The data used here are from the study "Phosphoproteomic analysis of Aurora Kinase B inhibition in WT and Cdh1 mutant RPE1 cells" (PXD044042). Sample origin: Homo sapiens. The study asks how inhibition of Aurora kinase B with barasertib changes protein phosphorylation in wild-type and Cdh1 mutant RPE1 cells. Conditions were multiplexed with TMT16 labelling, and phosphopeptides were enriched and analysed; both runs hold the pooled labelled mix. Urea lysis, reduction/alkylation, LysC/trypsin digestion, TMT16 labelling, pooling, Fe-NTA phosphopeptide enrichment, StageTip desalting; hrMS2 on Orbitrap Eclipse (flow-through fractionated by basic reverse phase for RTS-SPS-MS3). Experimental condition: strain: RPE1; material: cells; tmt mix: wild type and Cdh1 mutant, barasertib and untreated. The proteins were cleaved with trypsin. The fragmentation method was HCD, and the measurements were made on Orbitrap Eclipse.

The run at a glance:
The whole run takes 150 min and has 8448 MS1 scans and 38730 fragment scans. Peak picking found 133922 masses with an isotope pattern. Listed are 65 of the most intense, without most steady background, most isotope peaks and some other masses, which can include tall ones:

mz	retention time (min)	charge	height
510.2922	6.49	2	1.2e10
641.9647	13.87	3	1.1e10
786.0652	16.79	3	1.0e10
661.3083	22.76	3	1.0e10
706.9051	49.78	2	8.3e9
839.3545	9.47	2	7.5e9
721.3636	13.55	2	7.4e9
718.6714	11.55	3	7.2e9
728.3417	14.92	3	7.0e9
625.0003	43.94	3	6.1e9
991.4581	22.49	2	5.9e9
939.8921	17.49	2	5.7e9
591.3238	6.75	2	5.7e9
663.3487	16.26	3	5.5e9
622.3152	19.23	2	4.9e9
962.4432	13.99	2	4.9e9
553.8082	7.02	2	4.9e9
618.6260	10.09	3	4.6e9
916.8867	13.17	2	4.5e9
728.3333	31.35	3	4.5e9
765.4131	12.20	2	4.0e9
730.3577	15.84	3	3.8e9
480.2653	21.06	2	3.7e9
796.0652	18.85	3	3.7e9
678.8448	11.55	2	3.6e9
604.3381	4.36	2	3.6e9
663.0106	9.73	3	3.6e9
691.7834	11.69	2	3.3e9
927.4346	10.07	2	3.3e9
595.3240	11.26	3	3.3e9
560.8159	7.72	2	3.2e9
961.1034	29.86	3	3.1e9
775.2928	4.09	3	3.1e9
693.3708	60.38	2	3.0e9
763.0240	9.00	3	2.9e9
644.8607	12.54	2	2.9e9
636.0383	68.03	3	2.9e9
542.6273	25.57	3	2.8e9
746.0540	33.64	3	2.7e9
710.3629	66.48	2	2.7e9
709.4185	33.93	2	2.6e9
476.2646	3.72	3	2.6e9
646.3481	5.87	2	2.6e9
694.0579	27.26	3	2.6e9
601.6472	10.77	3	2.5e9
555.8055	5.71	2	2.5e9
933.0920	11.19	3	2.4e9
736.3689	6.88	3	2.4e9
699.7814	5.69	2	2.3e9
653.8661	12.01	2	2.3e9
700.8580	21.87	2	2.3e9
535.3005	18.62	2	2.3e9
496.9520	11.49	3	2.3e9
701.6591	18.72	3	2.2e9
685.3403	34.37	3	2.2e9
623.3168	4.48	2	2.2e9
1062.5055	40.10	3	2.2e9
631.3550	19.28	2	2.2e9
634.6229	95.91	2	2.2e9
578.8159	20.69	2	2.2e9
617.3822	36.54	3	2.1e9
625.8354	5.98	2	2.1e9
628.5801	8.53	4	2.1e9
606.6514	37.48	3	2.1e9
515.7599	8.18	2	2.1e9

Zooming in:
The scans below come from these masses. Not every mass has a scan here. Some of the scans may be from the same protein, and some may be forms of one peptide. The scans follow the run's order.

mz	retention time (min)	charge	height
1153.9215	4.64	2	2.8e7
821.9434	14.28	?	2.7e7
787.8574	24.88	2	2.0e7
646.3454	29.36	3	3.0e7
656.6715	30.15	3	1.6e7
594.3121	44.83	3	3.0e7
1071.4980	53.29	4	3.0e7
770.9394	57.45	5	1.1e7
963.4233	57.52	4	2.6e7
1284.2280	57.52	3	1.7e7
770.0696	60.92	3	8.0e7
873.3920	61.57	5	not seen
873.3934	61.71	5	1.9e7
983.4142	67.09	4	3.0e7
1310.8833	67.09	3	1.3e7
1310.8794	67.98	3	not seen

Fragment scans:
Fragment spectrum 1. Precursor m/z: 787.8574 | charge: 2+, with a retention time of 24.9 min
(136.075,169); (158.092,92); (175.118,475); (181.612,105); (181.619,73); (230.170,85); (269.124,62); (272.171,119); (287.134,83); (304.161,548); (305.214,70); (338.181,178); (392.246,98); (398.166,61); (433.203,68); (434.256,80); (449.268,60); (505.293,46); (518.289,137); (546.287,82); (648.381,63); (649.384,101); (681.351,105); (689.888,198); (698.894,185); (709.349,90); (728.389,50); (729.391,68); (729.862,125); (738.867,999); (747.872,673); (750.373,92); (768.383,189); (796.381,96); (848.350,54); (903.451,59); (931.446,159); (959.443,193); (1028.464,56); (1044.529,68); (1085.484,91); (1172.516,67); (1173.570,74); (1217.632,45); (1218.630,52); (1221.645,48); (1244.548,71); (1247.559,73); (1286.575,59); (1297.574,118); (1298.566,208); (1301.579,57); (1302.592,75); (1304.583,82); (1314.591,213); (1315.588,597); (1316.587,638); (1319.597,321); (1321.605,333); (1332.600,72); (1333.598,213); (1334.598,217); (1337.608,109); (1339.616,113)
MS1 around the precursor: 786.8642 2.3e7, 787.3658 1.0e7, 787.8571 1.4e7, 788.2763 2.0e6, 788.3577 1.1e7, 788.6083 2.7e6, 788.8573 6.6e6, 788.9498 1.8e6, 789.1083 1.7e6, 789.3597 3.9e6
Leading candidate: [TMTpro]-SGS[Phospho]YSYLEER
Posterior probability: 99%
Protein: Protein phosphatase 1 regulatory subunit 12A (PPP1R12A, O14974)
What each peak is: imm Y = 136.075, y1-NH3 = 158.092, y1 = 175.118, y2-NH3 = 287.134, y2 = 304.161, cleaved tag = 305.214, b1 = 392.246, y3 = 433.203, b2 = 449.268, b3-H3PO4 = 518.289, y4 = 546.287, b4-H3PO4 = 681.351, y5 = 709.349, precursor-H3PO4++ = 738.867, b5-H3PO4 = 768.383, y6 = 796.381, b5-H2O = 848.350, b6-H3PO4 = 931.446, y7 = 959.443, y8-H3PO4 = 1028.464, b7-H3PO4 = 1044.529, y9-H3PO4 = 1085.484, b8-H3PO4 = 1173.570

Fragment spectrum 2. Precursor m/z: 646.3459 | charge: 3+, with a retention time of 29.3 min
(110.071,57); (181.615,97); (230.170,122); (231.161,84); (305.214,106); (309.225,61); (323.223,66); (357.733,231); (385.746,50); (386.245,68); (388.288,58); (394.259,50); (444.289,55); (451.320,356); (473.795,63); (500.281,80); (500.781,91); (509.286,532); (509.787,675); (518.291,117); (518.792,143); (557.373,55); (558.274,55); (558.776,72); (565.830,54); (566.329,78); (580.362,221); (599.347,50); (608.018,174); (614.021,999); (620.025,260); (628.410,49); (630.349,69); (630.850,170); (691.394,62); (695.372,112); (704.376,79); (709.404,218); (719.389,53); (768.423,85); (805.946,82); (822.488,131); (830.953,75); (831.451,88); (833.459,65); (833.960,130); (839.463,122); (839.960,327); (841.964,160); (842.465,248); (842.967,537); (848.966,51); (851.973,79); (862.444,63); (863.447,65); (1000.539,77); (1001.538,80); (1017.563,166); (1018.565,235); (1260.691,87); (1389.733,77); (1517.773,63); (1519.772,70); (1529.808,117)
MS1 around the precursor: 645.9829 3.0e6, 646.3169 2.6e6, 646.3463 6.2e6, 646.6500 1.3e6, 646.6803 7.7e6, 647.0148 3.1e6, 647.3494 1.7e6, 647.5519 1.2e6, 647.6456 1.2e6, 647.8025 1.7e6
Leading candidate: [TMTpro]-RLAS[Phospho]TSDIEEK[TMTpro]
Posterior probability: 95%
Protein: Protein phosphatase 1 regulatory subunit 12A (PPP1R12A, O14974)
What each peak is: b1++ = 231.161, cleaved tag = 305.214, b3++ = 323.223, b4-H3PO4++ = 357.733, y1 = 451.320, b7-H3PO4++ = 509.286, b7-H3PO4++ 13C = 509.787, b2-NH3 = 557.373, b7++ = 558.274, b7++ 13C = 558.776, b8-H3PO4++ = 565.830, y2 = 580.362, b3-NH3 = 628.410, b9-H3PO4++ = 630.349, y3-H2O = 691.394, y3 = 709.404, y4 = 822.488, b7-H3PO4 = 1017.563

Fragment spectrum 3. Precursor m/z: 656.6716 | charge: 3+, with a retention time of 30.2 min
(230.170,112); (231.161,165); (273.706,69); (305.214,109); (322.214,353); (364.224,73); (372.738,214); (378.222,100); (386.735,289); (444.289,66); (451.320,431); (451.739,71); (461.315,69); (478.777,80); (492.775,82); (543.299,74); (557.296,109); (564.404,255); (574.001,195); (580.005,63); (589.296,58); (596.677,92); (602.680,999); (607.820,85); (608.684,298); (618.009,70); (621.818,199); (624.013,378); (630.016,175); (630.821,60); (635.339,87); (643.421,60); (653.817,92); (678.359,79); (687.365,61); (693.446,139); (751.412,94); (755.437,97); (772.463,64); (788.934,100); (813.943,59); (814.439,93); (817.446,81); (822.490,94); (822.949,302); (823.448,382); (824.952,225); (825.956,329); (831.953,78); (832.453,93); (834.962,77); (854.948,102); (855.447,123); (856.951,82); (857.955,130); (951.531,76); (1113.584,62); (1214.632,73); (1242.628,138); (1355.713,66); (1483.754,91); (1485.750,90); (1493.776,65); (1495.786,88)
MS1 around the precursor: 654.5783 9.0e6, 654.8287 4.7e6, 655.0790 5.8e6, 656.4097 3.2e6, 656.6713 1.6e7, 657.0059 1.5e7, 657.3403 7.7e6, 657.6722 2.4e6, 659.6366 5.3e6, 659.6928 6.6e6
Leading candidate: [TMTpro]-RIS[Phospho]EM[Oxidation]EEELK[TMTpro]
Posterior probability: 99%
Protein: Protein phosphatase 1 regulatory subunit 12A (PPP1R12A, O14974)
What each peak is: b1++ = 231.161, cleaved tag = 305.214, b3-H3PO4++ = 322.214, b4-H3PO4++ = 386.735, y1 = 451.320, b1 = 461.315, y2 = 564.404, b7-H3PO4++ = 589.296, precursor-H3PO4+++ = 624.013, precursor-CH4SO+++ = 635.339, b3-H3PO4 = 643.421, b8-H3PO4++ = 653.817, y3 = 693.446, b4-H3PO4 = 772.463, y4 = 822.490, y5 = 951.531

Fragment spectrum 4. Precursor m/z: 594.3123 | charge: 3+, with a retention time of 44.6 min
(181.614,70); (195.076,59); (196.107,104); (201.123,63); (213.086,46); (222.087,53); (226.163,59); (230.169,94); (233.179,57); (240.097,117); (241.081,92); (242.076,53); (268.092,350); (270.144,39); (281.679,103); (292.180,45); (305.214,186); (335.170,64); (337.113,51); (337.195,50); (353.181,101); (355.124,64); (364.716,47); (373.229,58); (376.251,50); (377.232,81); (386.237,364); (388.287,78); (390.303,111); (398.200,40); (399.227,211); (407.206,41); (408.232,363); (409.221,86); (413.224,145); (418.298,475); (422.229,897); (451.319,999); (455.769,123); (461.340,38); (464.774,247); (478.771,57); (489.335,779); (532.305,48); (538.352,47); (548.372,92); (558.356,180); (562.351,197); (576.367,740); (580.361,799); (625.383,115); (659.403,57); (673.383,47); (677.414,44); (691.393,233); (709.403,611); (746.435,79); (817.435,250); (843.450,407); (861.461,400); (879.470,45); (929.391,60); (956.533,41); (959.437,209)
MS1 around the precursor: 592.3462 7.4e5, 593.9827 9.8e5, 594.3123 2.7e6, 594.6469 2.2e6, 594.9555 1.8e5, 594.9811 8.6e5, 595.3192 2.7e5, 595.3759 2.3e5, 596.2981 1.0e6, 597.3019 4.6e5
Relative to scan 2, this peptide measures about 156.10 Da lighter. Shared peaks include scan 2's y1, y2 and y3.
Leading candidate: [TMTpro]-LASTS[Phospho]DIEEK[TMTpro]
Posterior probability: 95%
Protein: Protein phosphatase 1 regulatory subunit 12A (PPP1R12A, O14974)
What each peak is: y1++ = 226.163, y2-H2O++ = 281.679, cleaved tag = 305.214, a1 = 390.303, b1 = 418.298, y1 = 451.319, a2 = 461.340, b2 = 489.335, a3 = 548.372, b3-H2O = 558.356, y2-H2O = 562.351, b3 = 576.367, y2 = 580.361, b4-H2O = 659.403, b4 = 677.414, y3-H2O = 691.393, y3 = 709.403, b5-H3PO4 = 746.435, b6-H3PO4 = 861.461, b6 = 959.437

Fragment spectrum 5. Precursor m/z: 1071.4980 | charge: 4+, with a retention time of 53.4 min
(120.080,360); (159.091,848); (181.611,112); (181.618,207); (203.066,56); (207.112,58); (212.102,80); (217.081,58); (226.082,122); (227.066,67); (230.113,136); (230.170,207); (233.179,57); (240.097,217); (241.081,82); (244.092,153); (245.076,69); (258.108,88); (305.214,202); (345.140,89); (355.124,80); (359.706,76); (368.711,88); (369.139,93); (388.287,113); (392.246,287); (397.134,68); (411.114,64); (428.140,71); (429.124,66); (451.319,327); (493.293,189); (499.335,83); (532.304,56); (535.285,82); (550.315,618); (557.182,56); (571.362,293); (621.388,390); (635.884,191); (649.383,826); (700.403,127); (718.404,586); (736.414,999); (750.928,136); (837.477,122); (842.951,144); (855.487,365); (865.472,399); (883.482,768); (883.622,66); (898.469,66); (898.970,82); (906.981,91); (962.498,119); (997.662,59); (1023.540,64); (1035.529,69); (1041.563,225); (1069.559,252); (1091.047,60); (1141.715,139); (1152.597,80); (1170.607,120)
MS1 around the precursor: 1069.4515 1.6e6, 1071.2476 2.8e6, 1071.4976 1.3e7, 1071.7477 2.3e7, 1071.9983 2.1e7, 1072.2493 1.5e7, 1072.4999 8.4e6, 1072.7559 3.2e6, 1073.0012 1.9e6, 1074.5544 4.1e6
Leading candidate: [TMTpro]-STGVSFWTQDSDENEQEQQS[Phospho]DTEEGSNK[TMTpro]K[TMTpro]
Posterior probability: 95%
Protein: Protein phosphatase 1 regulatory subunit 12A (PPP1R12A, O14974)
What each peak is: imm F = 120.080, imm W = 159.091, internal-DS = 203.066, internal-TQ-H2O = 212.102, internal-DT = 217.081, internal-DE-H2O = 227.066, internal-TQ = 230.113, internal-EQ-H2O = 240.097, internal-QD = 244.092, internal-DE = 245.076, internal-EQ = 258.108, cleaved tag = 305.214, internal-TQD = 345.140, b1 = 392.246, y1 = 451.319, b2 = 493.293, y3++ = 499.335, b3-H2O = 532.304, b3 = 550.315, y5++ = 571.362, a4 = 621.388, y6++ = 635.884, b4 = 649.383, y7++ = 700.403, b5-H2O = 718.404, b5 = 736.414, y8++ = 750.928, y10-H3PO4++ = 842.951, a6 = 855.487, b6-H2O = 865.472, b6 = 883.482, y2 = 883.622, y11-H3PO4++ = 906.981, y3 = 997.662, y13-H3PO4++ = 1035.529, a7 = 1041.563, b7 = 1069.559, y5 = 1141.715, b8-H2O = 1152.597, b8 = 1170.607

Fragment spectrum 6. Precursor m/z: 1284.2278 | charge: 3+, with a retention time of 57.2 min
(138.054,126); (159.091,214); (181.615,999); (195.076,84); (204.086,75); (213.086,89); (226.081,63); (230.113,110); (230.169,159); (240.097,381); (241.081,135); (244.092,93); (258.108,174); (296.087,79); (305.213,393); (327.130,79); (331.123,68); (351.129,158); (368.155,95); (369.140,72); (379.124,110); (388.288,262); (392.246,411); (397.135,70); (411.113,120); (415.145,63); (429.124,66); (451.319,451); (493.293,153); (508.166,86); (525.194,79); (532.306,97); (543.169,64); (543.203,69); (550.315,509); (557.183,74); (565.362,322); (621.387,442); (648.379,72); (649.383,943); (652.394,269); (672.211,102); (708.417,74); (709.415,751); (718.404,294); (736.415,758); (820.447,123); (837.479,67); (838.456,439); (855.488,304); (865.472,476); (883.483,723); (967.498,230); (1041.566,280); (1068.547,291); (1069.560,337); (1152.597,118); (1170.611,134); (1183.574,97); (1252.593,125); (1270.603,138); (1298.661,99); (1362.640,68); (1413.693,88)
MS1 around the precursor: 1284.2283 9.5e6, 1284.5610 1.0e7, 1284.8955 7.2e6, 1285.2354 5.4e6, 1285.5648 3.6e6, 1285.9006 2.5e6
Against scan 5, the neutral mass is about 432.30 Da lighter. Shared peaks include that scan's b2, b3, b4, b5, b6, b7, b8 and y1. Shifted by that mass: scan 5's y3 to 565.362 (y2 here), y5 to 709.415 (y4 here).
Leading candidate: [TMTpro]-STGVSFWTQDS[Phospho]DENEQEQQSDTEEGSNK[TMTpro]
Posterior probability: 75%
Close rivals: [TMTpro]-STGVSFWTQDSDENEQEQQS[Phospho]DTEEGSNK[TMTpro] (confidence 25%)
Protein: Protein phosphatase 1 regulatory subunit 12A (PPP1R12A, O14974)
What each peak is (first sequence): imm W = 159.091, internal-TQ = 230.113, internal-EQ-H2O = 240.097, internal-QD = 244.092, internal-EQ = 258.108, cleaved tag = 305.213, internal-QSD = 331.123, b1 = 392.246, y1 = 451.319, b2 = 493.293, b3-H2O = 532.306, b3 = 550.315, y2 = 565.362, a4 = 621.387, b4 = 649.383, y3 = 652.394, a5 = 708.417, y4 = 709.415, b5-H2O = 718.404, b5 = 736.415, y5-H2O = 820.447, y5 = 838.456, a6 = 855.488, b6-H2O = 865.472, b6 = 883.483, y6 = 967.498, a7 = 1041.566, y7 = 1068.547, b7 = 1069.560, b8-H2O = 1152.597, b8 = 1170.611, y8 = 1183.574, y9-H2O = 1252.593, y9 = 1270.603, b9 = 1298.661, b10 = 1413.693

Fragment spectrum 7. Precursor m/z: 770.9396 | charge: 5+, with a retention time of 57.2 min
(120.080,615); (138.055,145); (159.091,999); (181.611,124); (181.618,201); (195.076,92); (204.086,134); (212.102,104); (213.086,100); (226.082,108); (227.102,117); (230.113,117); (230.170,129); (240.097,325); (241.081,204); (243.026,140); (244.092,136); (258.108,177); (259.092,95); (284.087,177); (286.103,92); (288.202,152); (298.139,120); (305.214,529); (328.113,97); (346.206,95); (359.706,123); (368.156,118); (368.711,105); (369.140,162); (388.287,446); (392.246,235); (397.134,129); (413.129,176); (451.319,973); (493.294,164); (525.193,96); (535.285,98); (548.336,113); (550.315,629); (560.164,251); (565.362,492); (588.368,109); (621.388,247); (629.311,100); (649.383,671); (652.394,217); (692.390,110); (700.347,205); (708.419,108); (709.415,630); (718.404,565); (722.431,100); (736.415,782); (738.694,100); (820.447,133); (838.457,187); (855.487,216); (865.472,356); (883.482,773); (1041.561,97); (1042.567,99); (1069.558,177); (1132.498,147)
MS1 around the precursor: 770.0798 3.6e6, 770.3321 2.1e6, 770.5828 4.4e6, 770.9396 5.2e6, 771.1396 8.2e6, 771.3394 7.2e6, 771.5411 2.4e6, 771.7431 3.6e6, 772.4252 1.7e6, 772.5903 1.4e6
Leading candidate: [TMTpro]-STGVSFWT[Phospho]QDSDENEQEQQSDTEEGSNK[TMTpro]
Posterior probability: 25%
Close rivals: [TMTpro]-STGVSFWTQDS[Phospho]DENEQEQQSDTEEGSNK[TMTpro] (confidence 25%); [TMTpro]-STGVSFWTQDSDENEQEQQS[Phospho]DTEEGSNK[TMTpro] (confidence 25%); [TMTpro]-STGVSFWTQDSDENEQEQQSDT[Phospho]EEGSNK[TMTpro] (confidence 10%)
Protein: Protein phosphatase 1 regulatory subunit 12A (PPP1R12A, O14974)
What each peak is (first sequence): imm F = 120.080, imm W = 159.091, internal-EQ-CO = 230.113, internal-EQ-H2O = 240.097, internal-EE-H2O = 241.081, internal-QD = 244.092, internal-EQ = 258.108, internal-EE = 259.092, cleaved tag = 305.214, y4-H2O++ = 346.206, b1 = 392.246, y1 = 451.319, b2 = 493.294, y2-NH3 = 548.336, b3 = 550.315, y2 = 565.362, a4 = 621.388, b4 = 649.383, y3 = 652.394, y4-NH3 = 692.390, a5 = 708.419, y4 = 709.415, b5-H2O = 718.404, b5 = 736.415, y5-H2O = 820.447, y5 = 838.457, a6 = 855.487, b6-H2O = 865.472, b6 = 883.482, a7 = 1041.561, a7 13C = 1042.567, b7 = 1069.558

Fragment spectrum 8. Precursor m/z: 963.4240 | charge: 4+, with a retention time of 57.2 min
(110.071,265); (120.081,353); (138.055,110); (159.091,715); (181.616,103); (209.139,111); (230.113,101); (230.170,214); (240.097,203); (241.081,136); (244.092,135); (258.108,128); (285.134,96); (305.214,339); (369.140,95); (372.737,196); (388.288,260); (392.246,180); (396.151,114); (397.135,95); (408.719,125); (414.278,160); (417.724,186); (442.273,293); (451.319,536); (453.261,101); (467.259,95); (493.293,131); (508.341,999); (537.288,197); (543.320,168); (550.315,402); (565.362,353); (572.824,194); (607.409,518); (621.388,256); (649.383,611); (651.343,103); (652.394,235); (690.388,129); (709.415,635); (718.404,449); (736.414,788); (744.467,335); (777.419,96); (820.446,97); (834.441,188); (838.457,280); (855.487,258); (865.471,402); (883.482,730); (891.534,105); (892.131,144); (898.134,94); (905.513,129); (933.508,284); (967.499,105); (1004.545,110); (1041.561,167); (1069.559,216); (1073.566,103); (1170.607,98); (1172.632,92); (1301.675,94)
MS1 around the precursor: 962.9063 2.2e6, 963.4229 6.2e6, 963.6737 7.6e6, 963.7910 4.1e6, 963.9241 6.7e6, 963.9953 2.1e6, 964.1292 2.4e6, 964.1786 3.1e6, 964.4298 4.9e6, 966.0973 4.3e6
Leading candidate: [TMTpro]-STGVSFWTQDS[Phospho]DENEQEQQSDTEEGSNK[TMTpro]
Posterior probability: 40%
Close rivals: [TMTpro]-STGVSFWTQDSDENEQEQQS[Phospho]DTEEGSNK[TMTpro] (confidence 35%); [TMTpro]-STGVSFWTQDSDENEQEQQSDT[Phospho]EEGSNK[TMTpro] (confidence 15%)
Protein: Protein phosphatase 1 regulatory subunit 12A (PPP1R12A, O14974)
What each peak is (first sequence): imm F = 120.081, imm W = 159.091, internal-TQ = 230.113, internal-EQ-H2O = 240.097, internal-QD = 244.092, internal-EQ = 258.108, cleaved tag = 305.214, b1 = 392.246, y1 = 451.319, b2 = 493.293, b3 = 550.315, y2 = 565.362, a4 = 621.388, b4 = 649.383, y3 = 652.394, y4 = 709.415, b5-H2O = 718.404, b5 = 736.414, y5-H2O = 820.446, y5 = 838.457, a6 = 855.487, b6-H2O = 865.471, b6 = 883.482, y6 = 967.499, a7 = 1041.561, b7 = 1069.559, b8 = 1170.607

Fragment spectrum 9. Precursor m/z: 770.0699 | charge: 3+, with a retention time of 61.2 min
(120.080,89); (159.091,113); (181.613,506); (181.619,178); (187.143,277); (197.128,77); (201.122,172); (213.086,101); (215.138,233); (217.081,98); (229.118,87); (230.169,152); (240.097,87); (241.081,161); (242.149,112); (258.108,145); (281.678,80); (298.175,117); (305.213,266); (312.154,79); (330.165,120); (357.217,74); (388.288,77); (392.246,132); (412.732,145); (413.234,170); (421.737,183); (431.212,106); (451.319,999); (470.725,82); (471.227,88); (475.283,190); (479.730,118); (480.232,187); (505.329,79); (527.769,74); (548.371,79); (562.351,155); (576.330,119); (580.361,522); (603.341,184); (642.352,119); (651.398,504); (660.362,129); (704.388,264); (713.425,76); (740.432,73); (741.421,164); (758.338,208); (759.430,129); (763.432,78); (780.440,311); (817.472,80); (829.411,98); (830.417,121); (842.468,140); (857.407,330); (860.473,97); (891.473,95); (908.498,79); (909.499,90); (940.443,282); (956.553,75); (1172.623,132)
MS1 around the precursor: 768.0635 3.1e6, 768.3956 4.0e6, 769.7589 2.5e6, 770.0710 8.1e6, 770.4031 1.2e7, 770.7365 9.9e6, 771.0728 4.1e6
Leading candidate: [TMTpro]-ST[Phospho]QGVTLTDLQEAEK[TMTpro]
Posterior probability: 98%
Protein: Protein phosphatase 1 regulatory subunit 12A (PPP1R12A, O14974)
What each peak is: internal-TL-CO = 187.143, internal-TL-H2O = 197.128, internal-VT = 201.122, internal-TL = 215.138, internal-TD = 217.081, internal-DL = 229.118, internal-QE-H2O = 240.097, internal-LQ = 242.149, internal-QE = 258.108, y2-H2O++ = 281.678, cleaved tag = 305.213, internal-LTD-H2O = 312.154, internal-LTD = 330.165, b1 = 392.246, internal-TLTD = 431.212, y1 = 451.319, b2-H3PO4 = 475.283, y2-H2O = 562.351, y2 = 580.361, b3-H3PO4 = 603.341, y3 = 651.398, b4-H3PO4 = 660.362, b4 = 758.338, b5-H3PO4 = 759.430, y4 = 780.440, a5 = 829.411, b5 = 857.407, b6-H3PO4 = 860.473, y5-NH3 = 891.473, y5 = 908.498, y5 13C = 909.499, b6-H2O = 940.443

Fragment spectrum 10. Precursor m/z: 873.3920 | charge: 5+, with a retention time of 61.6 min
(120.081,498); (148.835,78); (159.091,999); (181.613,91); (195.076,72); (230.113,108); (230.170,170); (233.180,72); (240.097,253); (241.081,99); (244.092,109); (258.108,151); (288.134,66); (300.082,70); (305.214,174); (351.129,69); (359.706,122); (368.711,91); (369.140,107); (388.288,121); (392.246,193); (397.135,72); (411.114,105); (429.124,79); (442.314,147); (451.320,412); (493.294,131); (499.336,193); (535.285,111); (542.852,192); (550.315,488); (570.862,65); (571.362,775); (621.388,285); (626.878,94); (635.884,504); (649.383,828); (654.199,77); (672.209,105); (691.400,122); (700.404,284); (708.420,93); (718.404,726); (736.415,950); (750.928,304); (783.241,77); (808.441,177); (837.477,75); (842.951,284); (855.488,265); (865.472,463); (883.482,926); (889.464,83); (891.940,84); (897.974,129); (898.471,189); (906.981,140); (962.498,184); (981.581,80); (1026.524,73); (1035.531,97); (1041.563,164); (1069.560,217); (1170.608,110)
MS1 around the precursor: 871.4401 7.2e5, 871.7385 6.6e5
Compared with scan 5, this peptide measures about 79.96 Da heavier. Shared peaks include scan 5's b7, b8, y1, y3++, y5++, y6++, y7++ and y8++.
Leading candidate: [TMTpro]-STGVSFWTQDS[Phospho]DENEQEQQS[Phospho]DTEEGSNK[TMTpro]K[TMTpro]
Posterior probability: 95%
Protein: Protein phosphatase 1 regulatory subunit 12A (PPP1R12A, O14974)
What each peak is: imm F = 120.081, imm W = 159.091, internal-TQ = 230.113, internal-EQ-H2O = 240.097, internal-QD = 244.092, internal-EQ = 258.108, internal-WT = 288.134, cleaved tag = 305.214, b1 = 392.246, y2++ = 442.314, y1 = 451.320, b2 = 493.294, y3++ = 499.336, y4++ = 542.852, b3 = 550.315, y5++ = 571.362, a4 = 621.388, y6-H2O++ = 626.878, y6++ = 635.884, b4 = 649.383, y7-H2O++ = 691.400, y7++ = 700.404, a5 = 708.420, b5-H2O = 718.404, b5 = 736.415, y8++ = 750.928, y9++ = 808.441, y10-H3PO4++ = 842.951, a6 = 855.488, b6-H2O = 865.472, b6 = 883.482, y10++ = 891.940, y11-H3PO4++ = 906.981, y13-H3PO4++ = 1035.531, a7 = 1041.563, b7 = 1069.560, b8 = 1170.608

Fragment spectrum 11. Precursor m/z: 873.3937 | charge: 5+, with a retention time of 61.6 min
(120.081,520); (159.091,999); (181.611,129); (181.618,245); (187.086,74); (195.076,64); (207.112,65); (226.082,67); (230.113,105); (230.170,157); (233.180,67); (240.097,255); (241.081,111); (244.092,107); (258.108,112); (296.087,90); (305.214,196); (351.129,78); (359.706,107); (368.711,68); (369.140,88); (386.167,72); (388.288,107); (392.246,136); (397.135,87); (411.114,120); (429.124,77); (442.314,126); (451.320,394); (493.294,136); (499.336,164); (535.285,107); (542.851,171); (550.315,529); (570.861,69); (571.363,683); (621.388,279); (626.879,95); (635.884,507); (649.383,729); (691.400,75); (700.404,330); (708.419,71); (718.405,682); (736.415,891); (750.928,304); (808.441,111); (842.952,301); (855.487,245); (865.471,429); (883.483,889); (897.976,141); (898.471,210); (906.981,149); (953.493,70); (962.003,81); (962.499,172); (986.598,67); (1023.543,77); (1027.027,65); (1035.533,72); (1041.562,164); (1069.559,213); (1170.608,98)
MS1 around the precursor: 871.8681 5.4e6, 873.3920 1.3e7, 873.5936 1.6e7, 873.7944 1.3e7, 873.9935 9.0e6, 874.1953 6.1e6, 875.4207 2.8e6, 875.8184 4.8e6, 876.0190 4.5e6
The same precursor as scan 10 and at about the same time. Shared peaks include scan 10's y2++, y3++, y4++, y5++, y6++, y7++, y8++ and y9++.
Leading candidate: [TMTpro]-STGVSFWTQDS[Phospho]DENEQEQQS[Phospho]DTEEGSNK[TMTpro]K[TMTpro]
Posterior probability: 95%
Protein: Protein phosphatase 1 regulatory subunit 12A (PPP1R12A, O14974)
What each peak is: imm F = 120.081, imm W = 159.091, internal-TQ = 230.113, internal-EQ-H2O = 240.097, internal-QD = 244.092, internal-EQ = 258.108, cleaved tag = 305.214, internal-QEQ = 386.167, b1 = 392.246, y2++ = 442.314, y1 = 451.320, b2 = 493.294, y3++ = 499.336, y4++ = 542.851, b3 = 550.315, y5++ = 571.363, a4 = 621.388, y6-H2O++ = 626.879, y6++ = 635.884, b4 = 649.383, y7-H2O++ = 691.400, y7++ = 700.404, a5 = 708.419, b5-H2O = 718.405, b5 = 736.415, y8++ = 750.928, y9++ = 808.441, y10-H3PO4++ = 842.952, a6 = 855.487, b6-H2O = 865.471, b6 = 883.483, y11-H3PO4++ = 906.981, y13-H3PO4++ = 1035.533, a7 = 1041.562, b7 = 1069.559, b8 = 1170.608

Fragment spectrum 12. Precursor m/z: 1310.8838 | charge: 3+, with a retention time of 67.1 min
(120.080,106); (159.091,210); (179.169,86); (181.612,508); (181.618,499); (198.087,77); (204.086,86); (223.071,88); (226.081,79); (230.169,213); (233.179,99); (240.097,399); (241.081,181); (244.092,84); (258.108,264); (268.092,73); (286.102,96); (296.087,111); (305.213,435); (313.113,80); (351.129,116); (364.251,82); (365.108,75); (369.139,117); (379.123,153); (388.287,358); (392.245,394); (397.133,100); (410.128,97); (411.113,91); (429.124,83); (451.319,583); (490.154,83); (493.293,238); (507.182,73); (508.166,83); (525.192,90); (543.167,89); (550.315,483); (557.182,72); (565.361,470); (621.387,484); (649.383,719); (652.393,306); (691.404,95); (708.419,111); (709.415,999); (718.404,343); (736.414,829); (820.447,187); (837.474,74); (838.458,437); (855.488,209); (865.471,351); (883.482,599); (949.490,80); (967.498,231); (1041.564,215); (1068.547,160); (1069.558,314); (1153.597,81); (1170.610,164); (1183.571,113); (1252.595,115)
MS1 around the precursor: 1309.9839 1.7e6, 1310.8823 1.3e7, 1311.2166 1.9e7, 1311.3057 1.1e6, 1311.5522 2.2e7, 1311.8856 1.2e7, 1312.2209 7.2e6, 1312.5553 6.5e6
Relative to scan 5, the neutral mass is about 352.33 Da lighter. Recurring here: that scan's b2, b3, b4, b5, b6, b7, b8 and y1.
Leading candidate: [TMTpro]-STGVSFWTQDS[Phospho]DENEQEQQS[Phospho]DTEEGSNK[TMTpro]
Posterior probability: 95%
Protein: Protein phosphatase 1 regulatory subunit 12A (PPP1R12A, O14974)
What each peak is: imm F = 120.080, imm W = 159.091, internal-EQ-H2O = 240.097, internal-QD = 244.092, internal-EQ = 258.108, cleaved tag = 305.213, a1 = 364.251, b1 = 392.245, y1 = 451.319, b2 = 493.293, b3 = 550.315, y2 = 565.361, a4 = 621.387, b4 = 649.383, y3 = 652.393, y4-H2O = 691.404, a5 = 708.419, y4 = 709.415, b5-H2O = 718.404, b5 = 736.414, y5-H2O = 820.447, y5 = 838.458, a6 = 855.488, b6-H2O = 865.471, b6 = 883.482, y6-H2O = 949.490, y6 = 967.498, a7 = 1041.564, y7 = 1068.547, b7 = 1069.558, b8 = 1170.610, y8 = 1183.571, y9-H3PO4 = 1252.595

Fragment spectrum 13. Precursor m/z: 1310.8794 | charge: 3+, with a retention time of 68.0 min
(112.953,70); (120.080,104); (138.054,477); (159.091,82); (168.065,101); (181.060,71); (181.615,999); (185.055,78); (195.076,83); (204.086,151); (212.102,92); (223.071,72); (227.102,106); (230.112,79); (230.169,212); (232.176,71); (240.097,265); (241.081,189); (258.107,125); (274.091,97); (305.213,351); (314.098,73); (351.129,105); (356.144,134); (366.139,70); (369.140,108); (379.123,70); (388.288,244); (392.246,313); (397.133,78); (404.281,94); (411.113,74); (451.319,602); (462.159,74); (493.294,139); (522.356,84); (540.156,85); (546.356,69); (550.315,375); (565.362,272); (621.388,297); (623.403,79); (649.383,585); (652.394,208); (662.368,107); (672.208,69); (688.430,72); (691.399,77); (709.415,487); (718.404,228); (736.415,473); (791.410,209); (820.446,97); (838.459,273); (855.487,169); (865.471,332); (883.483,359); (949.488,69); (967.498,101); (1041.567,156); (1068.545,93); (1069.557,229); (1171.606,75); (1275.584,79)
Leading candidate: [TMTpro]-STGVSFWT[Phospho]QDSDENEQEQQS[Phospho]DTEEGSNK[TMTpro]
Posterior probability: 40%
Close rivals: [TMTpro]-STGVSFWT[Phospho]QDS[Phospho]DENEQEQQSDTEEGSNK[TMTpro] (confidence 30%); [TMTpro]-STGVSFWTQDS[Phospho]DENEQEQQS[Phospho]DTEEGSNK[TMTpro] (confidence 25%)
Protein: Protein phosphatase 1 regulatory subunit 12A (PPP1R12A, O14974)
What each peak is (first sequence): imm F = 120.080, imm W = 159.091, internal-EQ-CO = 230.112, internal-EQ-H2O = 240.097, internal-EQ = 258.107, cleaved tag = 305.213, b1 = 392.246, y1 = 451.319, b2 = 493.294, b3 = 550.315, y2 = 565.362, a4 = 621.388, b4 = 649.383, y3 = 652.394, y4-H2O = 691.399, y4 = 709.415, b5-H2O = 718.404, b5 = 736.415, y5-H2O = 820.446, y5 = 838.459, a6 = 855.487, b6-H2O = 865.471, b6 = 883.483, y6-H2O = 949.488, y6 = 967.498, a7 = 1041.567, y7 = 1068.545, b7 = 1069.557

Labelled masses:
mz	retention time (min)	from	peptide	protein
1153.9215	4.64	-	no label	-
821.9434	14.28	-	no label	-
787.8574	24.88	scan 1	[TMTpro]-SGS[Phospho]YSYLEER	PPP1R12A
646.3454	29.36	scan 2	[TMTpro]-RLAS[Phospho]TSDIEEK[TMTpro]	PPP1R12A
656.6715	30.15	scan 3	[TMTpro]-RIS[Phospho]EM[Oxidation]EEELK[TMTpro]	PPP1R12A
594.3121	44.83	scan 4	[TMTpro]-LASTS[Phospho]DIEEK[TMTpro]	PPP1R12A
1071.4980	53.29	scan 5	[TMTpro]-STGVSFWTQDSDENEQEQQS[Phospho]DTEEGSNK[TMTpro]K[TMTpro]	PPP1R12A
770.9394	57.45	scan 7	[TMTpro]-STGVSFWT[Phospho]QDSDENEQEQQSDTEEGSNK[TMTpro] (site uncertain)	PPP1R12A
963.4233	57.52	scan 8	[TMTpro]-STGVSFWTQDS[Phospho]DENEQEQQSDTEEGSNK[TMTpro] (site uncertain)	PPP1R12A
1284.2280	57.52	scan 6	[TMTpro]-STGVSFWTQDS[Phospho]DENEQEQQSDTEEGSNK[TMTpro] (site uncertain)	PPP1R12A
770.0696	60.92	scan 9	[TMTpro]-ST[Phospho]QGVTLTDLQEAEK[TMTpro]	PPP1R12A
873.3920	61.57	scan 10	[TMTpro]-STGVSFWTQDS[Phospho]DENEQEQQS[Phospho]DTEEGSNK[TMTpro]K[TMTpro]	PPP1R12A
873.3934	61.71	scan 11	[TMTpro]-STGVSFWTQDS[Phospho]DENEQEQQS[Phospho]DTEEGSNK[TMTpro]K[TMTpro]	PPP1R12A
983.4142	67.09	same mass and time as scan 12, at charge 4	[TMTpro]-STGVSFWTQDS[Phospho]DENEQEQQS[Phospho]DTEEGSNK[TMTpro]	PPP1R12A
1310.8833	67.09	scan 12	[TMTpro]-STGVSFWTQDS[Phospho]DENEQEQQS[Phospho]DTEEGSNK[TMTpro]	PPP1R12A
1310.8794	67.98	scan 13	[TMTpro]-STGVSFWT[Phospho]QDSDENEQEQQS[Phospho]DTEEGSNK[TMTpro] (site uncertain)	PPP1R12A

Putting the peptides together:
- Scans 1, 2, 3, 4, 5, 6, 7, 8, 9, 10, 11, 12 and 13: 7 peptides of Protein phosphatase 1 regulatory subunit 12A (PPP1R12A, O14974). These scans cover residues 504-514, 695-709, 852-880, 908-917 and 993-1002 of its 1030 residues.